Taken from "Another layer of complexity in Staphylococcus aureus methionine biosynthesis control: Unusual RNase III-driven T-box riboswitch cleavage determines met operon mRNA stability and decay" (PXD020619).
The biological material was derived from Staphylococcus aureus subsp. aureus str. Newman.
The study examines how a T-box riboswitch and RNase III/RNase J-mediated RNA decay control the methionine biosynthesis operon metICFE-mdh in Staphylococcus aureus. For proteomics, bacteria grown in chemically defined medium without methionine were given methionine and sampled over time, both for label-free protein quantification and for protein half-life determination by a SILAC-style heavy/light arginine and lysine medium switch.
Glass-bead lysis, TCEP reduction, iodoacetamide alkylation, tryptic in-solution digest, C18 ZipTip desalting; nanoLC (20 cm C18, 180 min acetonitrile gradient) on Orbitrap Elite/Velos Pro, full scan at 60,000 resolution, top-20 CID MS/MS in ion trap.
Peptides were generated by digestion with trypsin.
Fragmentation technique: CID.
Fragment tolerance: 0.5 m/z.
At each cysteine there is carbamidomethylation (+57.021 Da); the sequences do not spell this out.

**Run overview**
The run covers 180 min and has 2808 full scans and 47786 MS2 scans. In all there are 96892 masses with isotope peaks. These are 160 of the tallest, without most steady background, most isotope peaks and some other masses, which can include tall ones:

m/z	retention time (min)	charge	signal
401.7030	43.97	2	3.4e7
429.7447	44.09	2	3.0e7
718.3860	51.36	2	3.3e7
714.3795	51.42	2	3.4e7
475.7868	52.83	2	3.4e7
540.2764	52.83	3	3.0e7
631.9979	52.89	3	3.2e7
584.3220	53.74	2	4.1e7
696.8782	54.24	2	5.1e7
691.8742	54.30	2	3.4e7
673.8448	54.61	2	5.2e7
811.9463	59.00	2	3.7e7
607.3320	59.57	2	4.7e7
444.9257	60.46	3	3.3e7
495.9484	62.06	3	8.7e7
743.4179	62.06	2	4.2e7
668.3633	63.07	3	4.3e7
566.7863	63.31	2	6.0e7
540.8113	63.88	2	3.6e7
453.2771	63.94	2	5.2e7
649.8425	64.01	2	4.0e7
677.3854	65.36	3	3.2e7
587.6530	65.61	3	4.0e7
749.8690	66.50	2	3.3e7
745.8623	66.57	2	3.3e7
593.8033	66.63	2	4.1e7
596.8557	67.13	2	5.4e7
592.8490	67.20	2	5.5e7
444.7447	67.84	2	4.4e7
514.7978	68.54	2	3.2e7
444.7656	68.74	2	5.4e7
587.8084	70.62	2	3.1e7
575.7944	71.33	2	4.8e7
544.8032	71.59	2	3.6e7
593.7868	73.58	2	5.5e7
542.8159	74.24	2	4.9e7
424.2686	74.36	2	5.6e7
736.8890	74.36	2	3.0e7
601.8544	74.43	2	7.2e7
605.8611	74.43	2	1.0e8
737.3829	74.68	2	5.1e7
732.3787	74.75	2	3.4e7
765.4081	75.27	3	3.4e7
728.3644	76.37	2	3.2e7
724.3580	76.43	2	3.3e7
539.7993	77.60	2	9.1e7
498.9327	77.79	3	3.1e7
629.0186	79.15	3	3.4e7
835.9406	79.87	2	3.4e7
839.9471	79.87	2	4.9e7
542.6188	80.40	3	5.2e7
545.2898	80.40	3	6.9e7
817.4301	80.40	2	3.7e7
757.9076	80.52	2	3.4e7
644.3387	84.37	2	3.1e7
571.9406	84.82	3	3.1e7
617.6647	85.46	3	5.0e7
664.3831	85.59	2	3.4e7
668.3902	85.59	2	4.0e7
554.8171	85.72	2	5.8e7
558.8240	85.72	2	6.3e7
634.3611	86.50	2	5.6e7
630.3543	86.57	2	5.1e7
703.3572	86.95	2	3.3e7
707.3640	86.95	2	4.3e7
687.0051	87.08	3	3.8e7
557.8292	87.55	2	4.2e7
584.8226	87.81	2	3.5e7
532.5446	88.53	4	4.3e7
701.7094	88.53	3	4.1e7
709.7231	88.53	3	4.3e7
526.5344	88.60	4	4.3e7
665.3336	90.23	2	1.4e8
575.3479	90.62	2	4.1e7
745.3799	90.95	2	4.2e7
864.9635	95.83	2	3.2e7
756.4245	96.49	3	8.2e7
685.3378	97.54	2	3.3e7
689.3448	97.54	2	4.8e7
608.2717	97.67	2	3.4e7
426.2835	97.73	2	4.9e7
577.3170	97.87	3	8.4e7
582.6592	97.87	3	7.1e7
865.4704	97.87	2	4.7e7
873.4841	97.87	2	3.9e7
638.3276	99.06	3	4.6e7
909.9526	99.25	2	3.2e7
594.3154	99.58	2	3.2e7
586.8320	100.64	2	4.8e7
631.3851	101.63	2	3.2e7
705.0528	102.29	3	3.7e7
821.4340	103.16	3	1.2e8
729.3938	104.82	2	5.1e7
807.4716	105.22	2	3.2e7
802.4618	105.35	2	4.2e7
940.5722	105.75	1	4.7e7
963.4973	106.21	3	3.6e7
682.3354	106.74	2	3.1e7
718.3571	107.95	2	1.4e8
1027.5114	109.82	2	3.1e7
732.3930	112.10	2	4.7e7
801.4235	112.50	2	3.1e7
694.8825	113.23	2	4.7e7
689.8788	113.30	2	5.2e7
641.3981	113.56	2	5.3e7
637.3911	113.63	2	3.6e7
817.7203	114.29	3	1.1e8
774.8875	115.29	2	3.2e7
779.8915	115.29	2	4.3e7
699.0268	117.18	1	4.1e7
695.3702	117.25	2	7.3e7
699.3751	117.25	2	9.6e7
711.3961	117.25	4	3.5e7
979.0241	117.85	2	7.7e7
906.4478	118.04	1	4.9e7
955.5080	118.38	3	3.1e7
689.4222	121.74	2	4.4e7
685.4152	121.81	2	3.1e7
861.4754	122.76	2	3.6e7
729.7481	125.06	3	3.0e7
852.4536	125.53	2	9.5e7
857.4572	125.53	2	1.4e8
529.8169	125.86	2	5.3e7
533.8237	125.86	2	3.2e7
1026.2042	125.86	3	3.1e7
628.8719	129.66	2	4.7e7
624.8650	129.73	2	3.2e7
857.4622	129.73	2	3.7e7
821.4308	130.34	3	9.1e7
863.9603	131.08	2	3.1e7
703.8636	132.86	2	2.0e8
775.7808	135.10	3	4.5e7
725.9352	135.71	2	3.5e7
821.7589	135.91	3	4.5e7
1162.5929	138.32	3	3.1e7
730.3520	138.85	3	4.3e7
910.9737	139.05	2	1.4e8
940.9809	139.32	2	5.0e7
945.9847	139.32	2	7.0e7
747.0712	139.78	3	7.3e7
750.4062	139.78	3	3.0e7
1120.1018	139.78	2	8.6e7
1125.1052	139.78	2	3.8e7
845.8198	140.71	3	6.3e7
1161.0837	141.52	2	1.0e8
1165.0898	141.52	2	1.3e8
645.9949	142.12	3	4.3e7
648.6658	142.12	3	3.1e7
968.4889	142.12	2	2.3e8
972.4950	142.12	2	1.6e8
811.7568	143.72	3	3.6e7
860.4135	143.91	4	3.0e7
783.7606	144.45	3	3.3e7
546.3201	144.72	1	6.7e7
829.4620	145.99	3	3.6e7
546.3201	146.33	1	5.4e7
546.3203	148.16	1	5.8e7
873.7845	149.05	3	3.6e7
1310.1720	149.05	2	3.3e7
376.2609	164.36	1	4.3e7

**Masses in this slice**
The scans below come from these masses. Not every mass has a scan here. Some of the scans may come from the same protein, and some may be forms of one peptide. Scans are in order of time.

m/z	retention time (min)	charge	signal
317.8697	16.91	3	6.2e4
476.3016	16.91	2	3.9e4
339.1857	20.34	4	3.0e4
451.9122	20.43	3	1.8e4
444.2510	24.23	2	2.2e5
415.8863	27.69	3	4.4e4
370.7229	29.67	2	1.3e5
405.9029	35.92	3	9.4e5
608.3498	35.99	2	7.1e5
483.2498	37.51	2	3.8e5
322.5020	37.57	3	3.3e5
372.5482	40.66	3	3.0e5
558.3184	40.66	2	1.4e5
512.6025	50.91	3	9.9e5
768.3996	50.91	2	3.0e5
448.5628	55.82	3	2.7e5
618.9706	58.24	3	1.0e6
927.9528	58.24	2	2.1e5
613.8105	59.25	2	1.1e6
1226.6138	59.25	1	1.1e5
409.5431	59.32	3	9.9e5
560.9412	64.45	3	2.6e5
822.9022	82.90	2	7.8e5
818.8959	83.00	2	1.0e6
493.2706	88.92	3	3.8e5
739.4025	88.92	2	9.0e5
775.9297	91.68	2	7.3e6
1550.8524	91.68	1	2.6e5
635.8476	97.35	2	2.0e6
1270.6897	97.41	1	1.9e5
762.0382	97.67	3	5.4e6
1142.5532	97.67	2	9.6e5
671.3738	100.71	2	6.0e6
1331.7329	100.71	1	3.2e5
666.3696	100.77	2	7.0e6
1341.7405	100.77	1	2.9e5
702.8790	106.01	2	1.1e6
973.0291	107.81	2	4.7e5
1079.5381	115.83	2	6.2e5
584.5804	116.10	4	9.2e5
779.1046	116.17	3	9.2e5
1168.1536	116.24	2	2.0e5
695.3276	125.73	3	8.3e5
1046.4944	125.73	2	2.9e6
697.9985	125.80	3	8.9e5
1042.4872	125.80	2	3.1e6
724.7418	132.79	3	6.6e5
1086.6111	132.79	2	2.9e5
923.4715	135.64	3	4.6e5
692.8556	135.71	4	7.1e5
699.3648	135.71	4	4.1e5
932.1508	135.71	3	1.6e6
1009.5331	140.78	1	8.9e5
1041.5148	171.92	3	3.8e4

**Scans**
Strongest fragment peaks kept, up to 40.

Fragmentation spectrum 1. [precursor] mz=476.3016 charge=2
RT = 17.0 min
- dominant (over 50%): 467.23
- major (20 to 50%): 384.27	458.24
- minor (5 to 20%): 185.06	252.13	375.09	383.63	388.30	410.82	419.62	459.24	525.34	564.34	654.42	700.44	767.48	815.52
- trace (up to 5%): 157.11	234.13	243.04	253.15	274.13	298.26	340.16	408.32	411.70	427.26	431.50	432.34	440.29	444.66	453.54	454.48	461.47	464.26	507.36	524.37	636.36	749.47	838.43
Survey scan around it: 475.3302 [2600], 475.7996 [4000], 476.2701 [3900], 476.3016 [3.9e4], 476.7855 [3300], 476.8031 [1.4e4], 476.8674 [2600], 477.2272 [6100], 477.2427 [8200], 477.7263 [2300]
Proposed sequence: LALEHK[Label:13C(6)15N(2)]PK[Label:13C(6)15N(2)]
Assignment confidence: 99%
From: Serine hydroxymethyltransferase (glyA, A6QIV7)
Explained peaks:
a2	157.11
b2	185.06
y2-18	234.13
y2	252.13
b3	298.26
y6(2+)	384.27
y3	388.30
y7-18(2+)	410.82
y7(2+)	419.62
b4	427.26
parent-18(2+)	467.23
y4-18	507.36
y4	525.34
b5	564.34
y5-18	636.36
y5	654.42
b6	700.44
y6-18	749.47
y6	767.48
y7	838.43

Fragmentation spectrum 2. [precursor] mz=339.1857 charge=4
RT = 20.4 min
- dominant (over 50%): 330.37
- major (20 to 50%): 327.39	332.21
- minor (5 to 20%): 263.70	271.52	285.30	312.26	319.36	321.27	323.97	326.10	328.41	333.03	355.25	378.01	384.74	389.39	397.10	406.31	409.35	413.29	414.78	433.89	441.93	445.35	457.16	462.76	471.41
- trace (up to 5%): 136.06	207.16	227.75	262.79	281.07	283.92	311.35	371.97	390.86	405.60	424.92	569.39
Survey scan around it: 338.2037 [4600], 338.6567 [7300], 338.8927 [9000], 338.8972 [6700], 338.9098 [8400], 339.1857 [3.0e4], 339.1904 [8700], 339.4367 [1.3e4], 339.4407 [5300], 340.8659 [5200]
Proposed sequence: KRGEDIELTHR
Assignment confidence: 99%
From: Transcriptional regulatory protein WalR (walR, A6QD57)
Explained peaks:
b2	285.30
y2	312.26
y5-18(2+)	319.36
y6(2+)	384.74
y3	413.29
b7(2+)	414.78

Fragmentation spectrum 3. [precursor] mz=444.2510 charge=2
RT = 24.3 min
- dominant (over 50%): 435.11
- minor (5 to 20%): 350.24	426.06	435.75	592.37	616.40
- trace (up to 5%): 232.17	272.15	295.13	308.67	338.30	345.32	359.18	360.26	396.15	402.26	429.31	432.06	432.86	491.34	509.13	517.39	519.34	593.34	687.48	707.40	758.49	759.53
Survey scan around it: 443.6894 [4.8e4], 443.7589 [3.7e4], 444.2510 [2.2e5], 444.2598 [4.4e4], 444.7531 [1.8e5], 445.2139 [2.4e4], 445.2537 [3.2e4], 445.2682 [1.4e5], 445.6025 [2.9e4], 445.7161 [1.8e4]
Proposed sequence: LGTPAATTR
Assignment confidence: 45%
Not ruled out: something unlisted, 55%
From: Serine hydroxymethyltransferase (glyA, A6QIV7), if the peptide is right
Explained peaks:
b3	272.15
y6(2+)	308.67
y7-18(2+)	350.24
y3-17	360.26
parent-18(2+)	435.11
y6	616.40

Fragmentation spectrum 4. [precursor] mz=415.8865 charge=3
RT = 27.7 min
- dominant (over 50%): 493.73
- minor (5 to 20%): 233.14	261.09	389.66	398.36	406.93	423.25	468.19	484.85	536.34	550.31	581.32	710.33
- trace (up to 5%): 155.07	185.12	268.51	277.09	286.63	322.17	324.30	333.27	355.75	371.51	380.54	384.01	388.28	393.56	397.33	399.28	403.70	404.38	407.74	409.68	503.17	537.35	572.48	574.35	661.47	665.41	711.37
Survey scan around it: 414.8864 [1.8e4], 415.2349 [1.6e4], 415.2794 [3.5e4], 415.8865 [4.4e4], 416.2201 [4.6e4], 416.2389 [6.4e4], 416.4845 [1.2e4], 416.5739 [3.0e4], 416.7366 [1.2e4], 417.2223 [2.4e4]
Proposed sequence: R[Label:13C(6)15N(4)]GEDIELTHR[Label:13C(6)15N(4)]
Assignment confidence: 99%
From: Transcriptional regulatory protein WalR (walR, A6QD57)
Explained peaks:
y2	322.17
y6(2+)	389.66
y3	423.25
b4	468.19
y4	536.34
y4 isotope	537.35
b5	581.32
y5	665.41
b6	710.33
b6 isotope	711.37

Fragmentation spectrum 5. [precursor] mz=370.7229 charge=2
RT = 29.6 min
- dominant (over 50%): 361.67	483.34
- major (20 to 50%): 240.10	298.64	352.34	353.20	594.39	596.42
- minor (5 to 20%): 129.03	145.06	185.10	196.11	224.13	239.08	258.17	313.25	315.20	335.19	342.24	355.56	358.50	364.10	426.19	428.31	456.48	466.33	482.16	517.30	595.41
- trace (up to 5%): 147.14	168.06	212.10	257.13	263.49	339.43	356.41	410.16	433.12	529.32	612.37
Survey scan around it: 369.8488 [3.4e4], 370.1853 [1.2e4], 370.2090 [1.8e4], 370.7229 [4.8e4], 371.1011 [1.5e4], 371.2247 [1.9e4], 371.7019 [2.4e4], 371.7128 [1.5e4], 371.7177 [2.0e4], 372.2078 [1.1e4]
Proposed sequence: GSIGLTGK[Label:13C(6)15N(2)]
Assignment confidence: 99%
From: Serine hydroxymethyltransferase (glyA, A6QIV7)
Explained peaks:
b2	145.06
y2	212.10
b3-18	240.10
b3	258.17
y6(2+)	298.64
y3	313.25
b4	315.20
y7(2+)	342.24
parent-18(2+)	361.67
y4	426.19
b5	428.31
y5-17	466.33
y5	483.34
b6	529.32
y6	596.42

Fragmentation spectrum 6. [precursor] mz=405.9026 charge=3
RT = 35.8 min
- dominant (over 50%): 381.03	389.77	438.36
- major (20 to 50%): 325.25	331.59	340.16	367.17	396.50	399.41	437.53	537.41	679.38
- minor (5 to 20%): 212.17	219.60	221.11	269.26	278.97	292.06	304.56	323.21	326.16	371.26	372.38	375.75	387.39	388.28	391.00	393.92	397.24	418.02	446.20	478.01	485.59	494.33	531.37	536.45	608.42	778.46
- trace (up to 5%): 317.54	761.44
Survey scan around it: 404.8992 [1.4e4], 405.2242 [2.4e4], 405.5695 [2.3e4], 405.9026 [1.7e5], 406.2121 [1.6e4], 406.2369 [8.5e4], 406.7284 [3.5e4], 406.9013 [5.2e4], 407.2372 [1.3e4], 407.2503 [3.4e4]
Proposed sequence: LHNENAVLIGK[Label:13C(6)15N(2)]
Assignment confidence: 99%
From: Glutamyl-tRNA(Gln) amidotransferase subunit A (gatA, A6QIC8)
Explained peaks:
y2	212.17
y4(2+)	219.60
y5(2+)	269.26
b5(2+) or y6(2+)	304.56
y3	325.25
b6(2+)	340.16
b7(2+)	389.77
y4	438.36
b8(2+)	446.20
b10(2+)	531.37
y5	537.41
y6	608.42
b6	679.38
b7-17	761.44
b7	778.46

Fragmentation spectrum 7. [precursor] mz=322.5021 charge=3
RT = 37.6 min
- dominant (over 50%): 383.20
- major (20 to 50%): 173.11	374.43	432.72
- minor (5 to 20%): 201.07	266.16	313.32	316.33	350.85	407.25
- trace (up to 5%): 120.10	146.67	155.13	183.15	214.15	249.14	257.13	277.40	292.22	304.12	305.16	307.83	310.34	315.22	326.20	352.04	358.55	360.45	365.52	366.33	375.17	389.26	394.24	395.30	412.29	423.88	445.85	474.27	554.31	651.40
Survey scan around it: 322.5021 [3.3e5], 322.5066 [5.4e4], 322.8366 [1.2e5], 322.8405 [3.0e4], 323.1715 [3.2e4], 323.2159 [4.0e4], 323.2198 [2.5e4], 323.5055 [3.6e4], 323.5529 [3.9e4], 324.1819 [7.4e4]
Proposed sequence: TVNPFDHK[Label:13C(6)15N(2)]
Assignment confidence: 99%
From: Glutamyl-tRNA(Gln) amidotransferase subunit A (gatA, A6QIC8)
Explained peaks:
immonium F	120.10
y2(2+)	146.67
y1	155.13
a2	173.11
b2-18	183.15
b2	201.07
y2	292.22
b3	315.22
y5(2+)	326.20
y6-18(2+)	374.43
y6(2+)	383.20
b4-18	394.24
y3	407.25
b4	412.29
y7(2+)	432.72
y4	554.31
y5	651.40

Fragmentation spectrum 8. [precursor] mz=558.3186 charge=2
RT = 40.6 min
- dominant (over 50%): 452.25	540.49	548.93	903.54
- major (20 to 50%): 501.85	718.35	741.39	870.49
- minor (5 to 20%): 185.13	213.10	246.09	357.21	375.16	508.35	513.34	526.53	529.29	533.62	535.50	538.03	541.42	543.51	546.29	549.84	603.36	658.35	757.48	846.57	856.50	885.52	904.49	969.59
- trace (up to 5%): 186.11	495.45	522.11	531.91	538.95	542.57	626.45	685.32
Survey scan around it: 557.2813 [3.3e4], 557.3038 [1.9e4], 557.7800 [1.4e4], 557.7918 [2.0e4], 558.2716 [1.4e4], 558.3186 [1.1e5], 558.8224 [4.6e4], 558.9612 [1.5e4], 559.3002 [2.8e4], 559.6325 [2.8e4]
Proposed sequence: LVGKDLDEVK
Assignment confidence: 99%
From: Uncharacterized protein (NWMN_0115, A0A0H3K6D1)
Explained peaks:
a2	185.13
b2	213.10
y2	246.09
y3-18	357.21
y3	375.16
y8(2+)	452.25
b5-18	495.45
y9(2+)	501.85
b5	513.34
parent-18(2+)	548.93
y5	603.36
b6	626.45
y6	718.35
b7	741.39
y7	846.57
b8	870.49
y8-18	885.52
y8	903.54
y8 isotope	904.49
b9	969.59

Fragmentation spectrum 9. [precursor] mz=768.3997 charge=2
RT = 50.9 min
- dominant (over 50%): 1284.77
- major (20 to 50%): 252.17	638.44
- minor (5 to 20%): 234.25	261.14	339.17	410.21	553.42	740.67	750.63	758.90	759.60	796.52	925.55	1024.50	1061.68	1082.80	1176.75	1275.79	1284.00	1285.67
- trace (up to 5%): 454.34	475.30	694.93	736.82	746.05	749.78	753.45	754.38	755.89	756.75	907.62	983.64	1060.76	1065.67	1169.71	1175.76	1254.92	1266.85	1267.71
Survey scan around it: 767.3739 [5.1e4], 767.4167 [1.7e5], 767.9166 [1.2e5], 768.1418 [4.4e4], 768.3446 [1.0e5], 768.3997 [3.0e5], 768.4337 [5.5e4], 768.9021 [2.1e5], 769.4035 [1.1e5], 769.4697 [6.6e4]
Proposed sequence: FIVDK[Label:13C(6)15N(2)]ENEVSDPK[Label:13C(6)15N(2)]
Assignment confidence: 99%
From: Cell division protein FtsA (ftsA, P63764)
Explained peaks:
y2-18	234.25
y2	252.17
b2	261.14
y4	454.34
b4	475.30
y5	553.42
y11(2+)	638.44
y12(2+)	694.93
b6	740.67
parent-18(2+)	759.60
y7	796.52
y8-18	907.62
y8	925.55
b8	983.64
y9	1061.68
b9-17	1065.67
b9	1082.80
b10	1169.71
y10	1176.75
b11-18	1266.85
y11	1275.79
b11	1284.77
b11 isotope	1285.67

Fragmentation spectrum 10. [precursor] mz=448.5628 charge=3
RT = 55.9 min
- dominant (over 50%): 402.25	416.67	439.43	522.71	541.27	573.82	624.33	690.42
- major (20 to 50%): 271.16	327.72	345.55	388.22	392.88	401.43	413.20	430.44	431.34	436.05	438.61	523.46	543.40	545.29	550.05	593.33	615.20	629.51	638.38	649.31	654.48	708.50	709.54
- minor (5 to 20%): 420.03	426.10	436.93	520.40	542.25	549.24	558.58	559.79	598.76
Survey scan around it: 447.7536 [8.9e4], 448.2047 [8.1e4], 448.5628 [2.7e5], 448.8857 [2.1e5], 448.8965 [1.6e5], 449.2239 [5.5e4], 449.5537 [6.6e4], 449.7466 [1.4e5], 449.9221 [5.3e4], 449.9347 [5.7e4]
Proposed sequence: R[Label:13C(6)15N(4)]GVGYFLQQHE
Assignment confidence: 99%
From: Transcriptional regulatory protein WalR (walR, A6QD57)
Explained peaks:
y4(2+)	271.16
y5(2+)	327.72
y6(2+)	401.43
b7(2+)	402.25
y3	413.20
y4	541.27
y4 isotope	542.25
b5	543.40
b10(2+)	598.76
y5	654.48
b6	690.42

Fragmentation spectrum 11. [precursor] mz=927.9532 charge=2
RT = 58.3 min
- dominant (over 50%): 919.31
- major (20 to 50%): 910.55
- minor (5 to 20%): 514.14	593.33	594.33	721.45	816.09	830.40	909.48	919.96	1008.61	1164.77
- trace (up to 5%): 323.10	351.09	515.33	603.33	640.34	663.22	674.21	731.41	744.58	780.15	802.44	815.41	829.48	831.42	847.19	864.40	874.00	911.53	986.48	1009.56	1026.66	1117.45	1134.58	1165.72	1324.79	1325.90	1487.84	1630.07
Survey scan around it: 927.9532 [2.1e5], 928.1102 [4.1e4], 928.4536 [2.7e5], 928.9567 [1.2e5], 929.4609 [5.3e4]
Proposed sequence: QPAAYCGVVGMKPTYGR
Assignment confidence: 99%
From: Glutamyl-tRNA(Gln) amidotransferase subunit A (gatA, A6QIC8)
Explained peaks:
b4-17	351.09
b5-17	514.14
b5-17 isotope	515.33
y5	593.33
y5 isotope	594.33
b6-17	674.21
y6	721.45
b7-17	731.41
y13(2+)	744.58
y14(2+)	780.15
y15(2+)	815.41
b8-18	829.48
b8-17	830.40
b8-17 isotope	831.42
y8	909.48
parent-18(2+)	919.31
b10-17	986.48
y9	1008.61
y9 isotope	1009.56
b11-17	1117.45
b11	1134.58
y11	1164.77
y11 isotope	1165.72
y12	1324.79
y12 isotope	1325.90
y13	1487.84

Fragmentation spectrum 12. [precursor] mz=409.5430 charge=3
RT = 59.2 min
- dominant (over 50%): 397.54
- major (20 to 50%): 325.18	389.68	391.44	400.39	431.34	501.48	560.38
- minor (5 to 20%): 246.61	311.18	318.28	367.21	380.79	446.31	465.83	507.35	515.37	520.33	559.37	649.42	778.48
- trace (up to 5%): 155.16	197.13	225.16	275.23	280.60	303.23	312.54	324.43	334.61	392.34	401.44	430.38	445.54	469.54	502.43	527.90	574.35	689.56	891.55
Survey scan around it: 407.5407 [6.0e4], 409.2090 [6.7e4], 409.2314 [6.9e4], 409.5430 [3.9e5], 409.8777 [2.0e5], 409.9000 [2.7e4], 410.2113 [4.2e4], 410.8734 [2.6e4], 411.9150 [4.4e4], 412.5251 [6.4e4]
Proposed sequence: EAHSLEELYK[Label:13C(6)15N(2)]
Assignment confidence: 99%
From: Glutamyl-tRNA(Gln) amidotransferase subunit A (gatA, A6QIC8)
Explained peaks:
y1	155.16
y2	318.28
b6-18(2+)	325.18
b7-18(2+)	389.68
y3	431.34
y7(2+)	445.54
b8-18(2+)	446.31
b5-18	520.33
b9-18(2+)	527.90
y4	560.38
b6-18	649.42
y5	689.56
b7-18	778.48
b8-18	891.55

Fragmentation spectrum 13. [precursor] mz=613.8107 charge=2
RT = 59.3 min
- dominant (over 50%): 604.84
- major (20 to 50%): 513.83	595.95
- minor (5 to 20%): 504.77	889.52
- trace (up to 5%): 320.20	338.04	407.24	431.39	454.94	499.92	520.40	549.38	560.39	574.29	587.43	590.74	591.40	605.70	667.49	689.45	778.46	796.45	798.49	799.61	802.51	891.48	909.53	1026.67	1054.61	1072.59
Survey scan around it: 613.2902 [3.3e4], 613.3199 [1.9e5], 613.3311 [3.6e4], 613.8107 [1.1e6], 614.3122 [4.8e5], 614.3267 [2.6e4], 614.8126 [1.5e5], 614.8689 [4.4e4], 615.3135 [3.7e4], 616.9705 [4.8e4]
The same neutral mass as scan 12, at another charge and at about the same time. Recurring here: scan 12's y3, y4 and y5.
Proposed sequence: EAHSLEELYK[Label:13C(6)15N(2)]
Assignment confidence: 99%
From: Glutamyl-tRNA(Gln) amidotransferase subunit A (gatA, A6QIC8)
Explained peaks:
b3-18	320.20
y3	431.39
y8-18(2+)	504.77
y8(2+)	513.83
y9(2+)	549.38
y4	560.39
parent-18(2+)	604.84
b6	667.49
y5	689.45
b7	796.45
y6	802.51
y7	889.52
b8-18	891.48
b8	909.53
b9	1072.59

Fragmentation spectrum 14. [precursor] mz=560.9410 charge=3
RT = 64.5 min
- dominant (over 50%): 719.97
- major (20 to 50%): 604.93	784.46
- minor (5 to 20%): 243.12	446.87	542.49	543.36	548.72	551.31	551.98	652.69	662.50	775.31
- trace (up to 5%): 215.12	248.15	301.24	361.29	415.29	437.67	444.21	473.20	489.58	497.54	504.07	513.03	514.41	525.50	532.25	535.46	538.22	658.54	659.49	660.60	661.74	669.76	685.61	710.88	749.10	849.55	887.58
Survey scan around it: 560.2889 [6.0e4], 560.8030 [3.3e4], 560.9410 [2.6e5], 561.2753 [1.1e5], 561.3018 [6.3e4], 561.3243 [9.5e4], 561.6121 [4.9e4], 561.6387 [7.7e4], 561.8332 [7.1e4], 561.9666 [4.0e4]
Proposed sequence: IEDDPSHPEYIVTR[Label:13C(6)15N(4)]
Assignment confidence: 99%
From: Transcriptional regulatory protein WalR (walR, A6QD57)
Explained peaks:
a2	215.12
b2	243.12
y7(2+)	444.21
b4	473.20
y8(2+)	513.03
y10(2+)	604.93
y11(2+)	662.50
y12(2+)	719.97
b13(2+)	749.10
y13(2+)	784.46
y7	887.58

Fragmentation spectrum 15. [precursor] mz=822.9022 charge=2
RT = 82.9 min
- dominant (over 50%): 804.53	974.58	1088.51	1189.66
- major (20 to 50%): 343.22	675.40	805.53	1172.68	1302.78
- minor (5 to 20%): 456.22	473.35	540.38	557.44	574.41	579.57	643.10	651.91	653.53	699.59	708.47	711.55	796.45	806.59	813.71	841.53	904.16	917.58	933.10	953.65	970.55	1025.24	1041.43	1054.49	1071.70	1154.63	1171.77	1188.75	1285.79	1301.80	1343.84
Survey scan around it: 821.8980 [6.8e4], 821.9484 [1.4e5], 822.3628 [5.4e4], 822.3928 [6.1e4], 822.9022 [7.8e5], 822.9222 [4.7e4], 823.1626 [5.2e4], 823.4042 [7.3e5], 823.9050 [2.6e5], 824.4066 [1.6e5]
Proposed sequence: DNIITNGLETTCASK[Label:13C(6)15N(2)]
Assignment confidence: 99%
From: Glutamyl-tRNA(Gln) amidotransferase subunit A (gatA, A6QIC8)
Explained peaks:
b3	343.22
b4 or y4-17	456.22
y4	473.35
b5-17	540.38
b5	557.44
y5	574.41
y12-18(2+)	643.10
y12(2+)	651.91
b6-18	653.53
y6	675.40
y13-18(2+)	699.59
y13(2+)	708.47
y7	804.53
y7 isotope	805.53
b8	841.53
y8	917.58
b9-17	953.65
b9	970.55
y9	974.58
b10-17	1054.49
b10	1071.70
y10	1088.51
b11-18	1154.63
b11	1172.68
y11	1189.66
y12-17	1285.79
y12	1302.78

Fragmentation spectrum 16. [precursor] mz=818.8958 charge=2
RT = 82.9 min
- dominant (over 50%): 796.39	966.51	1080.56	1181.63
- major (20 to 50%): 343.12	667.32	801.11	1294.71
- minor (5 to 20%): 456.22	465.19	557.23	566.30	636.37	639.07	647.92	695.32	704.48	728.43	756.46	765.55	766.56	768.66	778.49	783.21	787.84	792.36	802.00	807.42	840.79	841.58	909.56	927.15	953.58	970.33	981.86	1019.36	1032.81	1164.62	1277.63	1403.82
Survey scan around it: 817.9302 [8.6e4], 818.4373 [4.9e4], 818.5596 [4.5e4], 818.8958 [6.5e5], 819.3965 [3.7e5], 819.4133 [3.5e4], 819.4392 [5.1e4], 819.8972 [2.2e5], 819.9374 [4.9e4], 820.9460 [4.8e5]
Against scan 15, the neutral mass is about 8.01 Da lighter. The peaks in common include scan 15's b3, b5 and b8. Shifted by that mass: that scan's y4 to 465.19, y5 to 566.30, y6 to 667.32, y7 to 796.39, y8 to 909.56.
Proposed sequence: DNIITNGLETTCASK
Assignment confidence: 99%
From: Glutamyl-tRNA(Gln) amidotransferase subunit A (gatA, A6QIC8)
Explained peaks:
b3	343.12
b4	456.22
y4	465.19
b5	557.23
y5	566.30
y12-18(2+)	639.07
y12(2+)	647.92
y6	667.32
y13-18(2+)	695.32
y13(2+)	704.48
b7	728.43
y7-18	778.49
y7	796.39
b8	841.58
y8	909.56
b9-17	953.58
y9	966.51
y10	1080.56
y11-17	1164.62
y11	1181.63
y12-17	1277.63
y12	1294.71
b13	1403.82

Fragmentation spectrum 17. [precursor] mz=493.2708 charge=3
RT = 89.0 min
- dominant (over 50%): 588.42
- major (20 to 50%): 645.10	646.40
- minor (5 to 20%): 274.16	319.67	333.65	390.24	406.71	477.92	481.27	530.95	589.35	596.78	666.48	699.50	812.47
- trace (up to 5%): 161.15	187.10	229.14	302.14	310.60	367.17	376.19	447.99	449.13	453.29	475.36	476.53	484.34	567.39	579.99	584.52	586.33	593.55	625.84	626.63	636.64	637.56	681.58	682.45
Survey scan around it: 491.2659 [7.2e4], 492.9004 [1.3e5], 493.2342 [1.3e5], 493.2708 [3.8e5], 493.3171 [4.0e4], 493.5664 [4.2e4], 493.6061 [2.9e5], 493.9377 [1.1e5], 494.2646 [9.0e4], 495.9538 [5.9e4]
Proposed sequence: DAVR[Label:13C(6)15N(4)]DVLDNTTLK[Label:13C(6)15N(2)]
Assignment confidence: 99%
From: Uncharacterized protein (NWMN_1528, A0A0H3K8V5)
Explained peaks:
b2	187.10
b7(2+)	390.24
y7(2+)	406.71
y5	584.52
y10(2+) or b11-18(2+)	596.78
y11(2+)	646.40
b6	666.48
y6	699.50
y7	812.47

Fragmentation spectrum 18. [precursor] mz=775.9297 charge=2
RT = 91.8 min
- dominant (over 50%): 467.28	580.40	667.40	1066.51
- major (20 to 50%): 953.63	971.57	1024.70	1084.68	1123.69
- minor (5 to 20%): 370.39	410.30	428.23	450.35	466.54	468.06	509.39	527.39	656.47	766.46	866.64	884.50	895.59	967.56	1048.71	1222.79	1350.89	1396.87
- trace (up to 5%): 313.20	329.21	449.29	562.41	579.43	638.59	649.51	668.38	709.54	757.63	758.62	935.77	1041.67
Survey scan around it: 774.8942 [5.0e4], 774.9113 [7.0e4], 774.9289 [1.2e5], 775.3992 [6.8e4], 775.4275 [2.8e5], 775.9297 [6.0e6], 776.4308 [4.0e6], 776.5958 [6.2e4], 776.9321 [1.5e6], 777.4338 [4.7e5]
Proposed sequence: SLGAVVEEVSLPNTK[Label:13C(6)15N(2)]
Assignment confidence: 99%
From: Glutamyl-tRNA(Gln) amidotransferase subunit A (gatA, A6QIC8)
Explained peaks:
b4	329.21
y3	370.39
b5-18	410.30
b5	428.23
y4-18	449.29
y4-17	450.35
y4	467.28
b6-18	509.39
b6	527.39
y5	580.40
y6-18	649.51
b7	656.47
y6	667.40
y6 isotope	668.38
y7	766.46
b9-18	866.64
b9	884.50
y8	895.59
b10-18	953.63
b10	971.57
y9	1024.70
b11	1084.68
y10	1123.69
y11	1222.79
y13	1350.89
b14	1396.87

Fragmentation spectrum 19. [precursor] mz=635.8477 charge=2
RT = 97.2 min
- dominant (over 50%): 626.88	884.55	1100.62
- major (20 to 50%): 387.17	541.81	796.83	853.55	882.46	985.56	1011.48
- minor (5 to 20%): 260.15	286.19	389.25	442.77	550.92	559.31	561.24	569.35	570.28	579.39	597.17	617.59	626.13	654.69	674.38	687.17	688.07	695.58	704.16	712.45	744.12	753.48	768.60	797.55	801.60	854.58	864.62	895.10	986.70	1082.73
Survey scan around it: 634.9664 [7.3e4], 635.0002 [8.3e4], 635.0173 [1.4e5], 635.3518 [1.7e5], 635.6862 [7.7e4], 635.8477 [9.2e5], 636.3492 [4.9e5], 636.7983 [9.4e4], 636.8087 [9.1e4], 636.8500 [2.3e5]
Proposed sequence: AVDTPIDGIEKL
Assignment confidence: 99%
From: Uncharacterized protein (NWMN_0115, A0A0H3K6D1)
Explained peaks:
y2	260.15
b3	286.19
b4	387.17
y3	389.25
y8(2+)	442.77
y10-18(2+)	541.81
y10(2+)	550.92
y5	559.31
a6	569.35
b11(2+)	570.28
b6-18	579.39
parent-18(2+)	626.88
y6	674.38
b7	712.45
b9-18	864.62
b9	882.46
y8	884.55
y9	985.56
y9 isotope	986.70
b10	1011.48
y10	1100.62

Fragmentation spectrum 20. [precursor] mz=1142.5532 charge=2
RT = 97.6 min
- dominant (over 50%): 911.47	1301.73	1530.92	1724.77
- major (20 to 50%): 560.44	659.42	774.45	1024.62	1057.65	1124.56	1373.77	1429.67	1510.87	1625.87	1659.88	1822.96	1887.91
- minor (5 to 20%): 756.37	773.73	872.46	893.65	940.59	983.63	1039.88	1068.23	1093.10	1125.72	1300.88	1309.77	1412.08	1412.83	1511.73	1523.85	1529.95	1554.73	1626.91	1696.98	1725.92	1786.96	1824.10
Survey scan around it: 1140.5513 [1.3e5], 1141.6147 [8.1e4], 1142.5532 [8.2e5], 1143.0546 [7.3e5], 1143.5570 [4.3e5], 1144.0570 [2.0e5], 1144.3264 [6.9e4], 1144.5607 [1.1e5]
Proposed sequence: VAYQYETQYNLHDVYEK[Label:13C(6)15N(2)]L
Assignment confidence: 99%
From: Glutamyl-tRNA(Gln) amidotransferase subunit A (gatA, A6QIC8)
Explained peaks:
y4	560.44
y5	659.42
y6	774.45
y7-18	893.65
y7	911.47
b8	983.63
y8	1024.62
y16(2+)	1057.65
y17(2+)	1093.10
y10	1301.73
b11	1373.77
y11-17	1412.83
y11	1429.67
b12	1510.87
b12 isotope	1511.73
y12	1530.92
b13	1625.87
b13 isotope	1626.91
y13	1659.88
b14	1724.77
b14 isotope	1725.92
y14	1822.96
y14 isotope	1824.10
b15	1887.91

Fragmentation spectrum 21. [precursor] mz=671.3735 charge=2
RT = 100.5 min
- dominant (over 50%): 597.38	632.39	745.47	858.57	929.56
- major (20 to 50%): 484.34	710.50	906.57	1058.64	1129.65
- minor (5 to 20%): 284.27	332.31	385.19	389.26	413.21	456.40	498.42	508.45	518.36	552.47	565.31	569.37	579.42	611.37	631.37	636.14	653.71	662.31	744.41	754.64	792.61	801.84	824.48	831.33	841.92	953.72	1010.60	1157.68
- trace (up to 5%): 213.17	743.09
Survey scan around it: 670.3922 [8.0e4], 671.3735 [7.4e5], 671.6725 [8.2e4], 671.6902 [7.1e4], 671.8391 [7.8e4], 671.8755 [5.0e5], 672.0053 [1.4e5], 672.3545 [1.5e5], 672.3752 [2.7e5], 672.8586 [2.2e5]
Proposed sequence: VLAEALINEGFR[Label:13C(6)15N(4)]
Assignment confidence: 99%
From: Serine hydroxymethyltransferase (glyA, A6QIV7)
Explained peaks:
b2	213.17
b3	284.27
y2	332.31
a4	385.19
y3	389.26
b4	413.21
b5	484.34
y4	518.36
y10(2+)	565.31
a6	569.37
b6-18	579.42
b6	597.38
y5	632.39
parent-18(2+)	662.31
b7	710.50
y6	745.47
b8	824.48
y7	858.57
y8	929.56
b9	953.72
b10	1010.60
y9	1058.64
y10	1129.65
b11	1157.68

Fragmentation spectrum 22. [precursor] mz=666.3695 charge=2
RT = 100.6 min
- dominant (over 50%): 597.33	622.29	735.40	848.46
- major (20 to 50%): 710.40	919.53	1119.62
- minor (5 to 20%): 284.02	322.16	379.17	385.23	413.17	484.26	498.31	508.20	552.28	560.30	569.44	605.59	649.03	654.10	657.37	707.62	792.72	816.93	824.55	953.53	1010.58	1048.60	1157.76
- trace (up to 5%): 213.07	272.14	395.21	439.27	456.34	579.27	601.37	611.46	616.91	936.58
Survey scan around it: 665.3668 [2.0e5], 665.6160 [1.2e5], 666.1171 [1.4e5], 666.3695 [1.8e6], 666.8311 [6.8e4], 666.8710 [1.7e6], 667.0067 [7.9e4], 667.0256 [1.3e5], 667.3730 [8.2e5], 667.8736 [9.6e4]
Against scan 21, this peptide measures about 10.01 Da lighter. The peaks in common include scan 21's b4, b5, b6, b7, b8, b9, b10 and b11. Moved by the same mass: that scan's y2 to 322.16, y3 to 379.17, y4 to 508.20, y5 to 622.29, y6 to 735.40.
Proposed sequence: VLAEALINEGFR
Assignment confidence: 99%
From: Serine hydroxymethyltransferase (glyA, A6QIV7)
Explained peaks:
b2	213.07
y2	322.16
y3	379.17
a4	385.23
b4-18	395.21
b4	413.17
a5	456.34
b5	484.26
y4	508.20
y10(2+)	560.30
a6	569.44
b6-18	579.27
b6	597.33
y11(2+)	616.91
y5	622.29
parent-18(2+)	657.37
b7	710.40
y6	735.40
b8	824.55
y7	848.46
y8	919.53
b9-17	936.58
b9	953.53
b10	1010.58
y9	1048.60
y10	1119.62
b11	1157.76

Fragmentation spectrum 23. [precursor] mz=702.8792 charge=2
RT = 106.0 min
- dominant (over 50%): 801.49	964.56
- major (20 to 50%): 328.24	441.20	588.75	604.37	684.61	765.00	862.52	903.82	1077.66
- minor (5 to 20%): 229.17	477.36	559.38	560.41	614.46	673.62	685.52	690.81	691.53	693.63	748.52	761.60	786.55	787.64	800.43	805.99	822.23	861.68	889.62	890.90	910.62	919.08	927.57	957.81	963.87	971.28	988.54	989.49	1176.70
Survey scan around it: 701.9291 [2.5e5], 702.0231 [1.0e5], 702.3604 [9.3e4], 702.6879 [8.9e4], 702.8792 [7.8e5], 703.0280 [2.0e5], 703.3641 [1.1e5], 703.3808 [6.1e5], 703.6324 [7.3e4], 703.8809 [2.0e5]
Proposed sequence: DIVIYPDAYSIK[Label:13C(6)15N(2)]
Assignment confidence: 80%
Not ruled out: something unlisted, 20%
From: Transcriptional regulatory protein WalR (walR, A6QD57), if the peptide is right
Explained peaks:
b2	229.17
b3	328.24
b4	441.20
y10(2+)	588.75
b5	604.37
y7	801.49
y8	964.56
y9	1077.66
y10	1176.70

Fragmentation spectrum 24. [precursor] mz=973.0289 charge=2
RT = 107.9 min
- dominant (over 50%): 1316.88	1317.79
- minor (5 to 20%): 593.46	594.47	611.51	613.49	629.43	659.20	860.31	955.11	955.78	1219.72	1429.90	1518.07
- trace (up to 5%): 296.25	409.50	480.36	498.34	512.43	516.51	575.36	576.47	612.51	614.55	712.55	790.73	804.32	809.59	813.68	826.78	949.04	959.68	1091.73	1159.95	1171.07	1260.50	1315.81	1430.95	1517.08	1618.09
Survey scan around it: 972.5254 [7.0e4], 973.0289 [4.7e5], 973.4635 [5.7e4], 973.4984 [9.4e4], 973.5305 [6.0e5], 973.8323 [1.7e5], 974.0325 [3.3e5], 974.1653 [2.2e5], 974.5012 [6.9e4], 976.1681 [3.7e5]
Proposed sequence: ILTTSLPQDYTVTLVDR[Label:13C(6)15N(4)]
Assignment confidence: 99%
From: Type II NADH:quinone oxidoreductase (NWMN_0809, A0A0H3K7R5)
Explained peaks:
b5-18	498.34
y4	512.43
b5	516.51
b6-18	611.51
b6-18 isotope	612.51
y5	613.49
y5 isotope	614.55
b6	629.43
y11(2+)	659.20
y6	712.55
y14(2+)	809.59
y7	813.68
a8	826.78
y15(2+)	860.31
y8-17	959.68
y9	1091.73
y10	1219.72
b12-17	1315.81
y11	1316.88
y11 isotope	1317.79
y12	1429.90
y12 isotope	1430.95
y13	1517.08

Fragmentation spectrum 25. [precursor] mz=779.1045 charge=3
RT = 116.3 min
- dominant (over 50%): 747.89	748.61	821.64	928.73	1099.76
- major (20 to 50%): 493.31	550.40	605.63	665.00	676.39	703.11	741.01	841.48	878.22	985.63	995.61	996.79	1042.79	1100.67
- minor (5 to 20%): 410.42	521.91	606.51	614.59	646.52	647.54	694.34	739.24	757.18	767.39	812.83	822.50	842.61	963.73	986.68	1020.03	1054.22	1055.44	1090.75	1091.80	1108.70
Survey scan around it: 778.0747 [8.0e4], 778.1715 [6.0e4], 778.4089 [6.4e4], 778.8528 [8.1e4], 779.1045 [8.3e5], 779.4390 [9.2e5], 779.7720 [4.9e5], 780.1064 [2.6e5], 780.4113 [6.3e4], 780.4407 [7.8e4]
Proposed sequence: DIDK[Label:13C(6)15N(2)]TIFPGIQGGPLEHVIAAK[Label:13C(6)15N(2)]
Assignment confidence: 99%
From: Serine hydroxymethyltransferase (glyA, A6QIV7)
Explained peaks:
y4	410.42
y9(2+) or y15-18(3+)	493.31
y10(2+)	521.91
y11(2+)	550.40
y12(2+)	614.59
y6	646.52
b12(2+)	647.54
y19(3+)	665.00
b6	694.34
y21(3+)	741.01
y15(2+)	747.89
y16(2+)	821.64
b7	841.48
b7 isotope	842.61
y17(2+)	878.22
y18(2+)	928.73
b18(2+)	963.73
y9	985.63
y9 isotope	986.68
b9	995.61
y19(2+)	996.79
b19(2+)	1020.03
y10	1042.79
y20(2+)	1054.22
y11	1099.76
y11 isotope	1100.67
b10	1108.70

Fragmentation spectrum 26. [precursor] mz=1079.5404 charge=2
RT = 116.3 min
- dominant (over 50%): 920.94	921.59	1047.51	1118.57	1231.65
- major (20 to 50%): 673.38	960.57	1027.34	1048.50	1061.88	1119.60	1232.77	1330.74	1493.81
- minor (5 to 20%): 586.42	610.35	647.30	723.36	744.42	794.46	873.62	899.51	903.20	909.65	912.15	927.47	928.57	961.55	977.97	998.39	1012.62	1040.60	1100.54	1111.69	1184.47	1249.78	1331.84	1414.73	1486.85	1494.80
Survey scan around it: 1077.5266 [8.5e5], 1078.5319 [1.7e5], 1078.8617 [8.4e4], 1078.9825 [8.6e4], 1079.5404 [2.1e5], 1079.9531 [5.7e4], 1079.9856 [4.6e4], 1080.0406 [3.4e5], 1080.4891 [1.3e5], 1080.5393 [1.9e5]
Proposed sequence: FGIPSYYVIASSEASSNLSR[Label:13C(6)15N(4)]
Assignment confidence: 99%
From: Glutamyl-tRNA(Gln) amidotransferase subunit A (gatA, A6QIC8)
Explained peaks:
y5	586.42
b6-18	647.30
y6	673.38
y7	744.42
y8	873.62
a8	899.51
y17-18(2+)	912.15
y17(2+)	920.94
b8	927.47
b8 isotope	928.57
y9	960.57
y9 isotope	961.55
a9	1012.62
b9	1040.60
y10	1047.51
y10 isotope	1048.50
y11-18	1100.54
b10	1111.69
y11	1118.57
y11 isotope	1119.60
y12	1231.65
y12 isotope	1232.77
y13	1330.74
y13 isotope	1331.84
b13	1414.73
y14	1493.81
y14 isotope	1494.80

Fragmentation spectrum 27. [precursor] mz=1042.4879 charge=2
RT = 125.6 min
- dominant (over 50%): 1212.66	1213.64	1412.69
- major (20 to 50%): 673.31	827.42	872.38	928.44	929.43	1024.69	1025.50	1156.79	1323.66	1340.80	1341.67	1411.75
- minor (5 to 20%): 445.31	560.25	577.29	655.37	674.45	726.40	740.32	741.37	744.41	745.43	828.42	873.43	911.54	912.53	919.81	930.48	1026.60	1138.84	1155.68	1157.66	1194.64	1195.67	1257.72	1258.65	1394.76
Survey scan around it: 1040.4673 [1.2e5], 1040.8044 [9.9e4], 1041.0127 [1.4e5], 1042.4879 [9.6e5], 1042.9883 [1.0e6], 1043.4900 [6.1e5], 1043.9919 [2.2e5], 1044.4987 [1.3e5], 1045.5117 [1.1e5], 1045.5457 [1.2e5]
Proposed sequence: DITDDIAQGLNTSYETAEK
Assignment confidence: 99%
From: Cell division protein FtsA (ftsA, P63764)
Explained peaks:
b4	445.31
b5	560.25
y5	577.29
b6-18	655.37
b6	673.31
b6 isotope	674.45
b7-18	726.40
y6	740.32
b7	744.41
y7	827.42
y7 isotope	828.42
b8	872.38
b8 isotope	873.43
b9-18 or y8-17	911.54
y8	928.44
b9	929.43
b9 isotope	930.48
y10	1155.68
y11-18	1194.64
y11-17	1195.67
y11	1212.66
y11 isotope	1213.64
b12	1257.72
b12 isotope	1258.65
y12-17	1323.66
y12	1340.80
y12 isotope	1341.67
y13-17	1394.76
y13	1411.75

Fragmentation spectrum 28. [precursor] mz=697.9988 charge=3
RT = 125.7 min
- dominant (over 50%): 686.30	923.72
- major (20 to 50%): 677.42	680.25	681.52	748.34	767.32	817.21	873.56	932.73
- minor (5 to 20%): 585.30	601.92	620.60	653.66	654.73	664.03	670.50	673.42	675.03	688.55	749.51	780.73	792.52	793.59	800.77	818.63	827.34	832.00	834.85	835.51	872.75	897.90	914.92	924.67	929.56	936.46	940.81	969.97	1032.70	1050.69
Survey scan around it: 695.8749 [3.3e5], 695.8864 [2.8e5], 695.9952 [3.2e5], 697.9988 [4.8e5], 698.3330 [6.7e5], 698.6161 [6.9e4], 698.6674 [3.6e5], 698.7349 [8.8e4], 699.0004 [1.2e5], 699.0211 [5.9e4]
Relative to scan 27, this peptide measures about 8.01 Da heavier. The peaks in common include that scan's b6 and b9. Moved by the same mass: that scan's y5 to 585.30, y6 to 748.34, y7 to 835.51, y8 to 936.46.
Proposed sequence: DITDDIAQGLNTSYETAEK[Label:13C(6)15N(2)]
Assignment confidence: 99%
From: Cell division protein FtsA (ftsA, P63764)
Explained peaks:
y5	585.30
b6	673.42
y12(2+)	675.03
y6	748.34
y6 isotope	749.51
y14(2+)	767.32
y7	835.51
y17-18(2+)	923.72
b9	929.56
y17(2+)	932.73
y8	936.46
y9	1050.69

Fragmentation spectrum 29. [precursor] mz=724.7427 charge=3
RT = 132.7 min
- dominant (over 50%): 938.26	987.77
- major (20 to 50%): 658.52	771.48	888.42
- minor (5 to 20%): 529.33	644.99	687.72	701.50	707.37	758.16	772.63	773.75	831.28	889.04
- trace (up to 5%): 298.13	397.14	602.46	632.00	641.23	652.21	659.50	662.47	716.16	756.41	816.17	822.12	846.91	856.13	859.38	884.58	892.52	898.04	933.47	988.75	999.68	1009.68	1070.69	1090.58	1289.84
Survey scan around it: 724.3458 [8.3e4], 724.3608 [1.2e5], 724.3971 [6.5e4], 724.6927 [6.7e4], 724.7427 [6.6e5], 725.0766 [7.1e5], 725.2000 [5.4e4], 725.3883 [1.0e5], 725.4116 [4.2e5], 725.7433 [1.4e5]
Proposed sequence: VVVVDDEK[Label:13C(6)15N(2)]PIADILEFNLK[Label:13C(6)15N(2)]
Assignment confidence: 99%
From: Transcriptional regulatory protein WalR (walR, A6QD57)
Explained peaks:
b3	298.13
b4	397.14
y4	529.33
y11-18(2+)	632.00
b12(2+)	644.99
y5	658.52
y5 isotope	659.50
b13(2+)	701.50
b7	756.41
b14(2+)	758.16
y6	771.48
y6 isotope	772.63
y13(2+)	773.75
y14(2+)	831.28
y7	884.58
y15(2+)	888.42
b8	892.52
y16(2+)	938.26
y17(2+)	987.77
y8	999.68
b18(2+)	1009.68
y9	1070.69

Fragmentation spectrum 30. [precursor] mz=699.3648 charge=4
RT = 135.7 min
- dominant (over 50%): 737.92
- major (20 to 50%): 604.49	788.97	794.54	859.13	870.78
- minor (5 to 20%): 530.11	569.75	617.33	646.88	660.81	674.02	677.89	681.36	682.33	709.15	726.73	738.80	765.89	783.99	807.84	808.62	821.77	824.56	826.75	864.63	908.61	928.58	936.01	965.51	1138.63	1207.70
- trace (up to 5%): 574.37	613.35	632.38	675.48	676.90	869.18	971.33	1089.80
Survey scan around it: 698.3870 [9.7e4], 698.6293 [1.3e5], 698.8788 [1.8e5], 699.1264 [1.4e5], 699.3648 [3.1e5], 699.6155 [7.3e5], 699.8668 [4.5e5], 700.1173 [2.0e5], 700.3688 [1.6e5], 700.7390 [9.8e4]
Proposed sequence: DSEIDK[Label:13C(6)15N(2)]VLGLELGADDYVTK[Label:13C(6)15N(2)]PFSTR[Label:13C(6)15N(4)]
Assignment confidence: 99%
From: Transcriptional regulatory protein WalR (walR, A6QD57)
Explained peaks:
y14(3+)	530.11
b11(2+)	604.49
y5	617.33
b12(2+)	660.81
y11(2+)	674.02
y13(2+)	737.92
y14(2+)	794.54
y15(2+)	859.13
b24(3+)	870.78
b8	908.61
b9	965.51
b18(2+)	971.33
b20(2+)	1089.80
b11	1207.70

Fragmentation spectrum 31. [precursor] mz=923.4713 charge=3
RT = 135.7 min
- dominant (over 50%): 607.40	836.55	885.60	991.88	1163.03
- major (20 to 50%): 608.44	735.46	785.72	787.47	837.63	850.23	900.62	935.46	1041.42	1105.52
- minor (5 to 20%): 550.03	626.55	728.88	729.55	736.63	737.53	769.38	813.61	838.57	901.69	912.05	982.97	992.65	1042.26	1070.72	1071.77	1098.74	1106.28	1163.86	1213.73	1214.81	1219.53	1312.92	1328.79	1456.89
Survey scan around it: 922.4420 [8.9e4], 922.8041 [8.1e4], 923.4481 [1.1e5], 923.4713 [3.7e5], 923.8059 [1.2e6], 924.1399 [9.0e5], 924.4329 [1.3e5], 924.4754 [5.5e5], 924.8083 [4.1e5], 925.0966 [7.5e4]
Proposed sequence: DSEIDKVLGLELGADDYVTKPFSTR
Assignment confidence: 99%
From: Transcriptional regulatory protein WalR (walR, A6QD57)
Explained peaks:
y9(2+)	550.03
y5	607.40
y5 isotope	608.44
y13(2+)	728.88
y6	735.46
y6 isotope	736.63
y20(3+)	737.53
y14(2+)	785.72
b7	787.47
y7	836.55
y7 isotope	837.63
y15(2+)	850.23
y24(3+)	885.60
b8	900.62
b8 isotope	901.69
y17(2+) or y8	935.46
y18(2+)	991.88
y19(2+)	1041.42
b10	1070.72
b10 isotope	1071.77
y9	1098.74
y20(2+)	1105.52
y21(2+)	1163.03
y10	1213.73
y10 isotope	1214.81
y22(2+)	1219.53
b12	1312.92
y11	1328.79
y13	1456.89

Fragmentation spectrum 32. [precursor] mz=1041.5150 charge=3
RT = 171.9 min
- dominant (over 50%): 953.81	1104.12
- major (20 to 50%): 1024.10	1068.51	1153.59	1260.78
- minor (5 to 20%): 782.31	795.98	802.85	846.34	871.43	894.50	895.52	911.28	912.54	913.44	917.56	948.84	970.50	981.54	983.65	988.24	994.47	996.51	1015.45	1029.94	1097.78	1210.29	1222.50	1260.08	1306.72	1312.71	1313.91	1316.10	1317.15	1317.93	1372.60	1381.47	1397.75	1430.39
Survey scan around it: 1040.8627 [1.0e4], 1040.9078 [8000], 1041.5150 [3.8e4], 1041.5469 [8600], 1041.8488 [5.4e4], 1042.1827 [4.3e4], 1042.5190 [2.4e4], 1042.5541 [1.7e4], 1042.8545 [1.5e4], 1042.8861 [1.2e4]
Proposed sequence: QNSNIELIASENFVSEAVMEAQGSVLTNK
Assignment confidence: 60%
Not ruled out: something unlisted, 40%
From: Serine hydroxymethyltransferase (glyA, A6QIV7), if the peptide is right
Explained peaks:
y8	846.34
b8-18	894.50
b8	912.54
y9	917.56
y18-18(2+)	953.81
b9	983.65
y22-18(2+)	1153.59
y23-18(2+)	1210.29
b26(2+)	1381.47

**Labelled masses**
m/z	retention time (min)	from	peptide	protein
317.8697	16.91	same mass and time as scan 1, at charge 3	LALEHK[Label:13C(6)15N(2)]PK[Label:13C(6)15N(2)]	glyA
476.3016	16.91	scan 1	LALEHK[Label:13C(6)15N(2)]PK[Label:13C(6)15N(2)]	glyA
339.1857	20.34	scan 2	KRGEDIELTHR	walR
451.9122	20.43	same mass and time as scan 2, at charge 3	KRGEDIELTHR	walR
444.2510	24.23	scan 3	LGTPAATTR (only a guess)	glyA, if the peptide is right
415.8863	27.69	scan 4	R[Label:13C(6)15N(4)]GEDIELTHR[Label:13C(6)15N(4)]	walR
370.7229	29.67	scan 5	GSIGLTGK[Label:13C(6)15N(2)]	glyA
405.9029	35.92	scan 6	LHNENAVLIGK[Label:13C(6)15N(2)]	gatA
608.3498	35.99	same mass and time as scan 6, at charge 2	LHNENAVLIGK[Label:13C(6)15N(2)]	gatA
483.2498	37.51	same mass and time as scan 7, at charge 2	TVNPFDHK[Label:13C(6)15N(2)]	gatA
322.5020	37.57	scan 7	TVNPFDHK[Label:13C(6)15N(2)]	gatA
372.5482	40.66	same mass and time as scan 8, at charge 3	LVGKDLDEVK	Uncharacterized protein (A0A0H3K6D1)
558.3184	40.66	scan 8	LVGKDLDEVK	Uncharacterized protein (A0A0H3K6D1)
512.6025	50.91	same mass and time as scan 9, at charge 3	FIVDK[Label:13C(6)15N(2)]ENEVSDPK[Label:13C(6)15N(2)]	ftsA
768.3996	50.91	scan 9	FIVDK[Label:13C(6)15N(2)]ENEVSDPK[Label:13C(6)15N(2)]	ftsA
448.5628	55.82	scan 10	R[Label:13C(6)15N(4)]GVGYFLQQHE	walR
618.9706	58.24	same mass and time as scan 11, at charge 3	QPAAYCGVVGMKPTYGR	gatA
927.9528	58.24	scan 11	QPAAYCGVVGMKPTYGR	gatA
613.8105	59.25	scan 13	EAHSLEELYK[Label:13C(6)15N(2)]	gatA
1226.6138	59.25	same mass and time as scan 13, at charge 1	EAHSLEELYK[Label:13C(6)15N(2)]	gatA
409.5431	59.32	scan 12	EAHSLEELYK[Label:13C(6)15N(2)]	gatA
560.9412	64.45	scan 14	IEDDPSHPEYIVTR[Label:13C(6)15N(4)]	walR
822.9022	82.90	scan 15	DNIITNGLETTCASK[Label:13C(6)15N(2)]	gatA
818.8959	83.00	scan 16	DNIITNGLETTCASK	gatA
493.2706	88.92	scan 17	DAVR[Label:13C(6)15N(4)]DVLDNTTLK[Label:13C(6)15N(2)]	Uncharacterized protein (A0A0H3K8V5)
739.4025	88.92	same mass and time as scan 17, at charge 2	DAVR[Label:13C(6)15N(4)]DVLDNTTLK[Label:13C(6)15N(2)]	Uncharacterized protein (A0A0H3K8V5)
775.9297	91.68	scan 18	SLGAVVEEVSLPNTK[Label:13C(6)15N(2)]	gatA
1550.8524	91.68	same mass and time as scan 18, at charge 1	SLGAVVEEVSLPNTK[Label:13C(6)15N(2)]	gatA
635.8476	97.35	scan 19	AVDTPIDGIEKL	Uncharacterized protein (A0A0H3K6D1)
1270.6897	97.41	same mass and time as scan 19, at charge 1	AVDTPIDGIEKL	Uncharacterized protein (A0A0H3K6D1)
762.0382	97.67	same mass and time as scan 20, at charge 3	VAYQYETQYNLHDVYEK[Label:13C(6)15N(2)]L	gatA
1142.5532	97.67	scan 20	VAYQYETQYNLHDVYEK[Label:13C(6)15N(2)]L	gatA
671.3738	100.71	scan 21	VLAEALINEGFR[Label:13C(6)15N(4)]	glyA
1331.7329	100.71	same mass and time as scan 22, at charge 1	VLAEALINEGFR	glyA
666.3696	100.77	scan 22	VLAEALINEGFR	glyA
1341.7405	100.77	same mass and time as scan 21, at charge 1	VLAEALINEGFR[Label:13C(6)15N(4)]	glyA
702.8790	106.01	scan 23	DIVIYPDAYSIK[Label:13C(6)15N(2)] (uncertain)	walR, if the peptide is right
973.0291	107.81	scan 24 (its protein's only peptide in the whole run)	ILTTSLPQDYTVTLVDR[Label:13C(6)15N(4)]	Type II NADH:quinone oxidoreductase (A0A0H3K7R5) (rests on one peptide)
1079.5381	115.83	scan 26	FGIPSYYVIASSEASSNLSR[Label:13C(6)15N(4)]	gatA
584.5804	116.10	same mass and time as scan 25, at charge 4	DIDK[Label:13C(6)15N(2)]TIFPGIQGGPLEHVIAAK[Label:13C(6)15N(2)]	glyA
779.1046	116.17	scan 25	DIDK[Label:13C(6)15N(2)]TIFPGIQGGPLEHVIAAK[Label:13C(6)15N(2)]	glyA
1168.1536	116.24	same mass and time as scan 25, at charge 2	DIDK[Label:13C(6)15N(2)]TIFPGIQGGPLEHVIAAK[Label:13C(6)15N(2)]	glyA
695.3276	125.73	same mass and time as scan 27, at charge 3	DITDDIAQGLNTSYETAEK	ftsA
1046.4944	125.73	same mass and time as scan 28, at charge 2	DITDDIAQGLNTSYETAEK[Label:13C(6)15N(2)]	ftsA
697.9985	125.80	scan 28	DITDDIAQGLNTSYETAEK[Label:13C(6)15N(2)]	ftsA
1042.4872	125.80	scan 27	DITDDIAQGLNTSYETAEK	ftsA
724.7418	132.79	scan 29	VVVVDDEK[Label:13C(6)15N(2)]PIADILEFNLK[Label:13C(6)15N(2)]	walR
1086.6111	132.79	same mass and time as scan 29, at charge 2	VVVVDDEK[Label:13C(6)15N(2)]PIADILEFNLK[Label:13C(6)15N(2)]	walR
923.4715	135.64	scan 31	DSEIDKVLGLELGADDYVTKPFSTR	walR
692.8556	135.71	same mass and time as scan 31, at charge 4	DSEIDKVLGLELGADDYVTKPFSTR	walR
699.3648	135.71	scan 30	DSEIDK[Label:13C(6)15N(2)]VLGLELGADDYVTK[Label:13C(6)15N(2)]PFSTR[Label:13C(6)15N(4)]	walR
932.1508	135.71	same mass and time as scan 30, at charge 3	DSEIDK[Label:13C(6)15N(2)]VLGLELGADDYVTK[Label:13C(6)15N(2)]PFSTR[Label:13C(6)15N(4)]	walR
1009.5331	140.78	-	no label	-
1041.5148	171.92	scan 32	QNSNIELIASENFVSEAVMEAQGSVLTNK (uncertain)	glyA, if the peptide is right

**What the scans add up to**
- Scans 1, 5, 21, 22 and 25: 4 peptides of Serine hydroxymethyltransferase (glyA, A6QIV7). These scans cover residues 158-165, 245-266, 291-302 and 319-326 of its 412 residues. Scans 3 and 32 may belong here too.
- Scans 2, 4, 10, 14, 29, 30 and 31: 6 peptides of Transcriptional regulatory protein WalR (walR, A6QD57). These scans cover residues 5-23, 83-107, 151-161 and 209-233 of its 233 residues. Scan 23 may belong here too.
- Scans 6, 7, 11, 12, 13, 15, 16, 18, 20 and 26: 8 peptides of Glutamyl-tRNA(Gln) amidotransferase subunit A (gatA, A6QIC8). These scans cover residues 80-94, 111-121, 141-148, 181-197, 289-323, 335-344 and 468-485 of its 485 residues.
- Scans 8 and 19: 2 peptides of Uncharacterized protein (NWMN_0115, A0A0H3K6D1). These scans cover residues 78-87 and 159-170 of its 170 residues.
- Scans 9, 27 and 28: 2 peptides of Cell division protein FtsA (ftsA, P63764). These scans cover residues 131-143 and 234-252 of its 470 residues.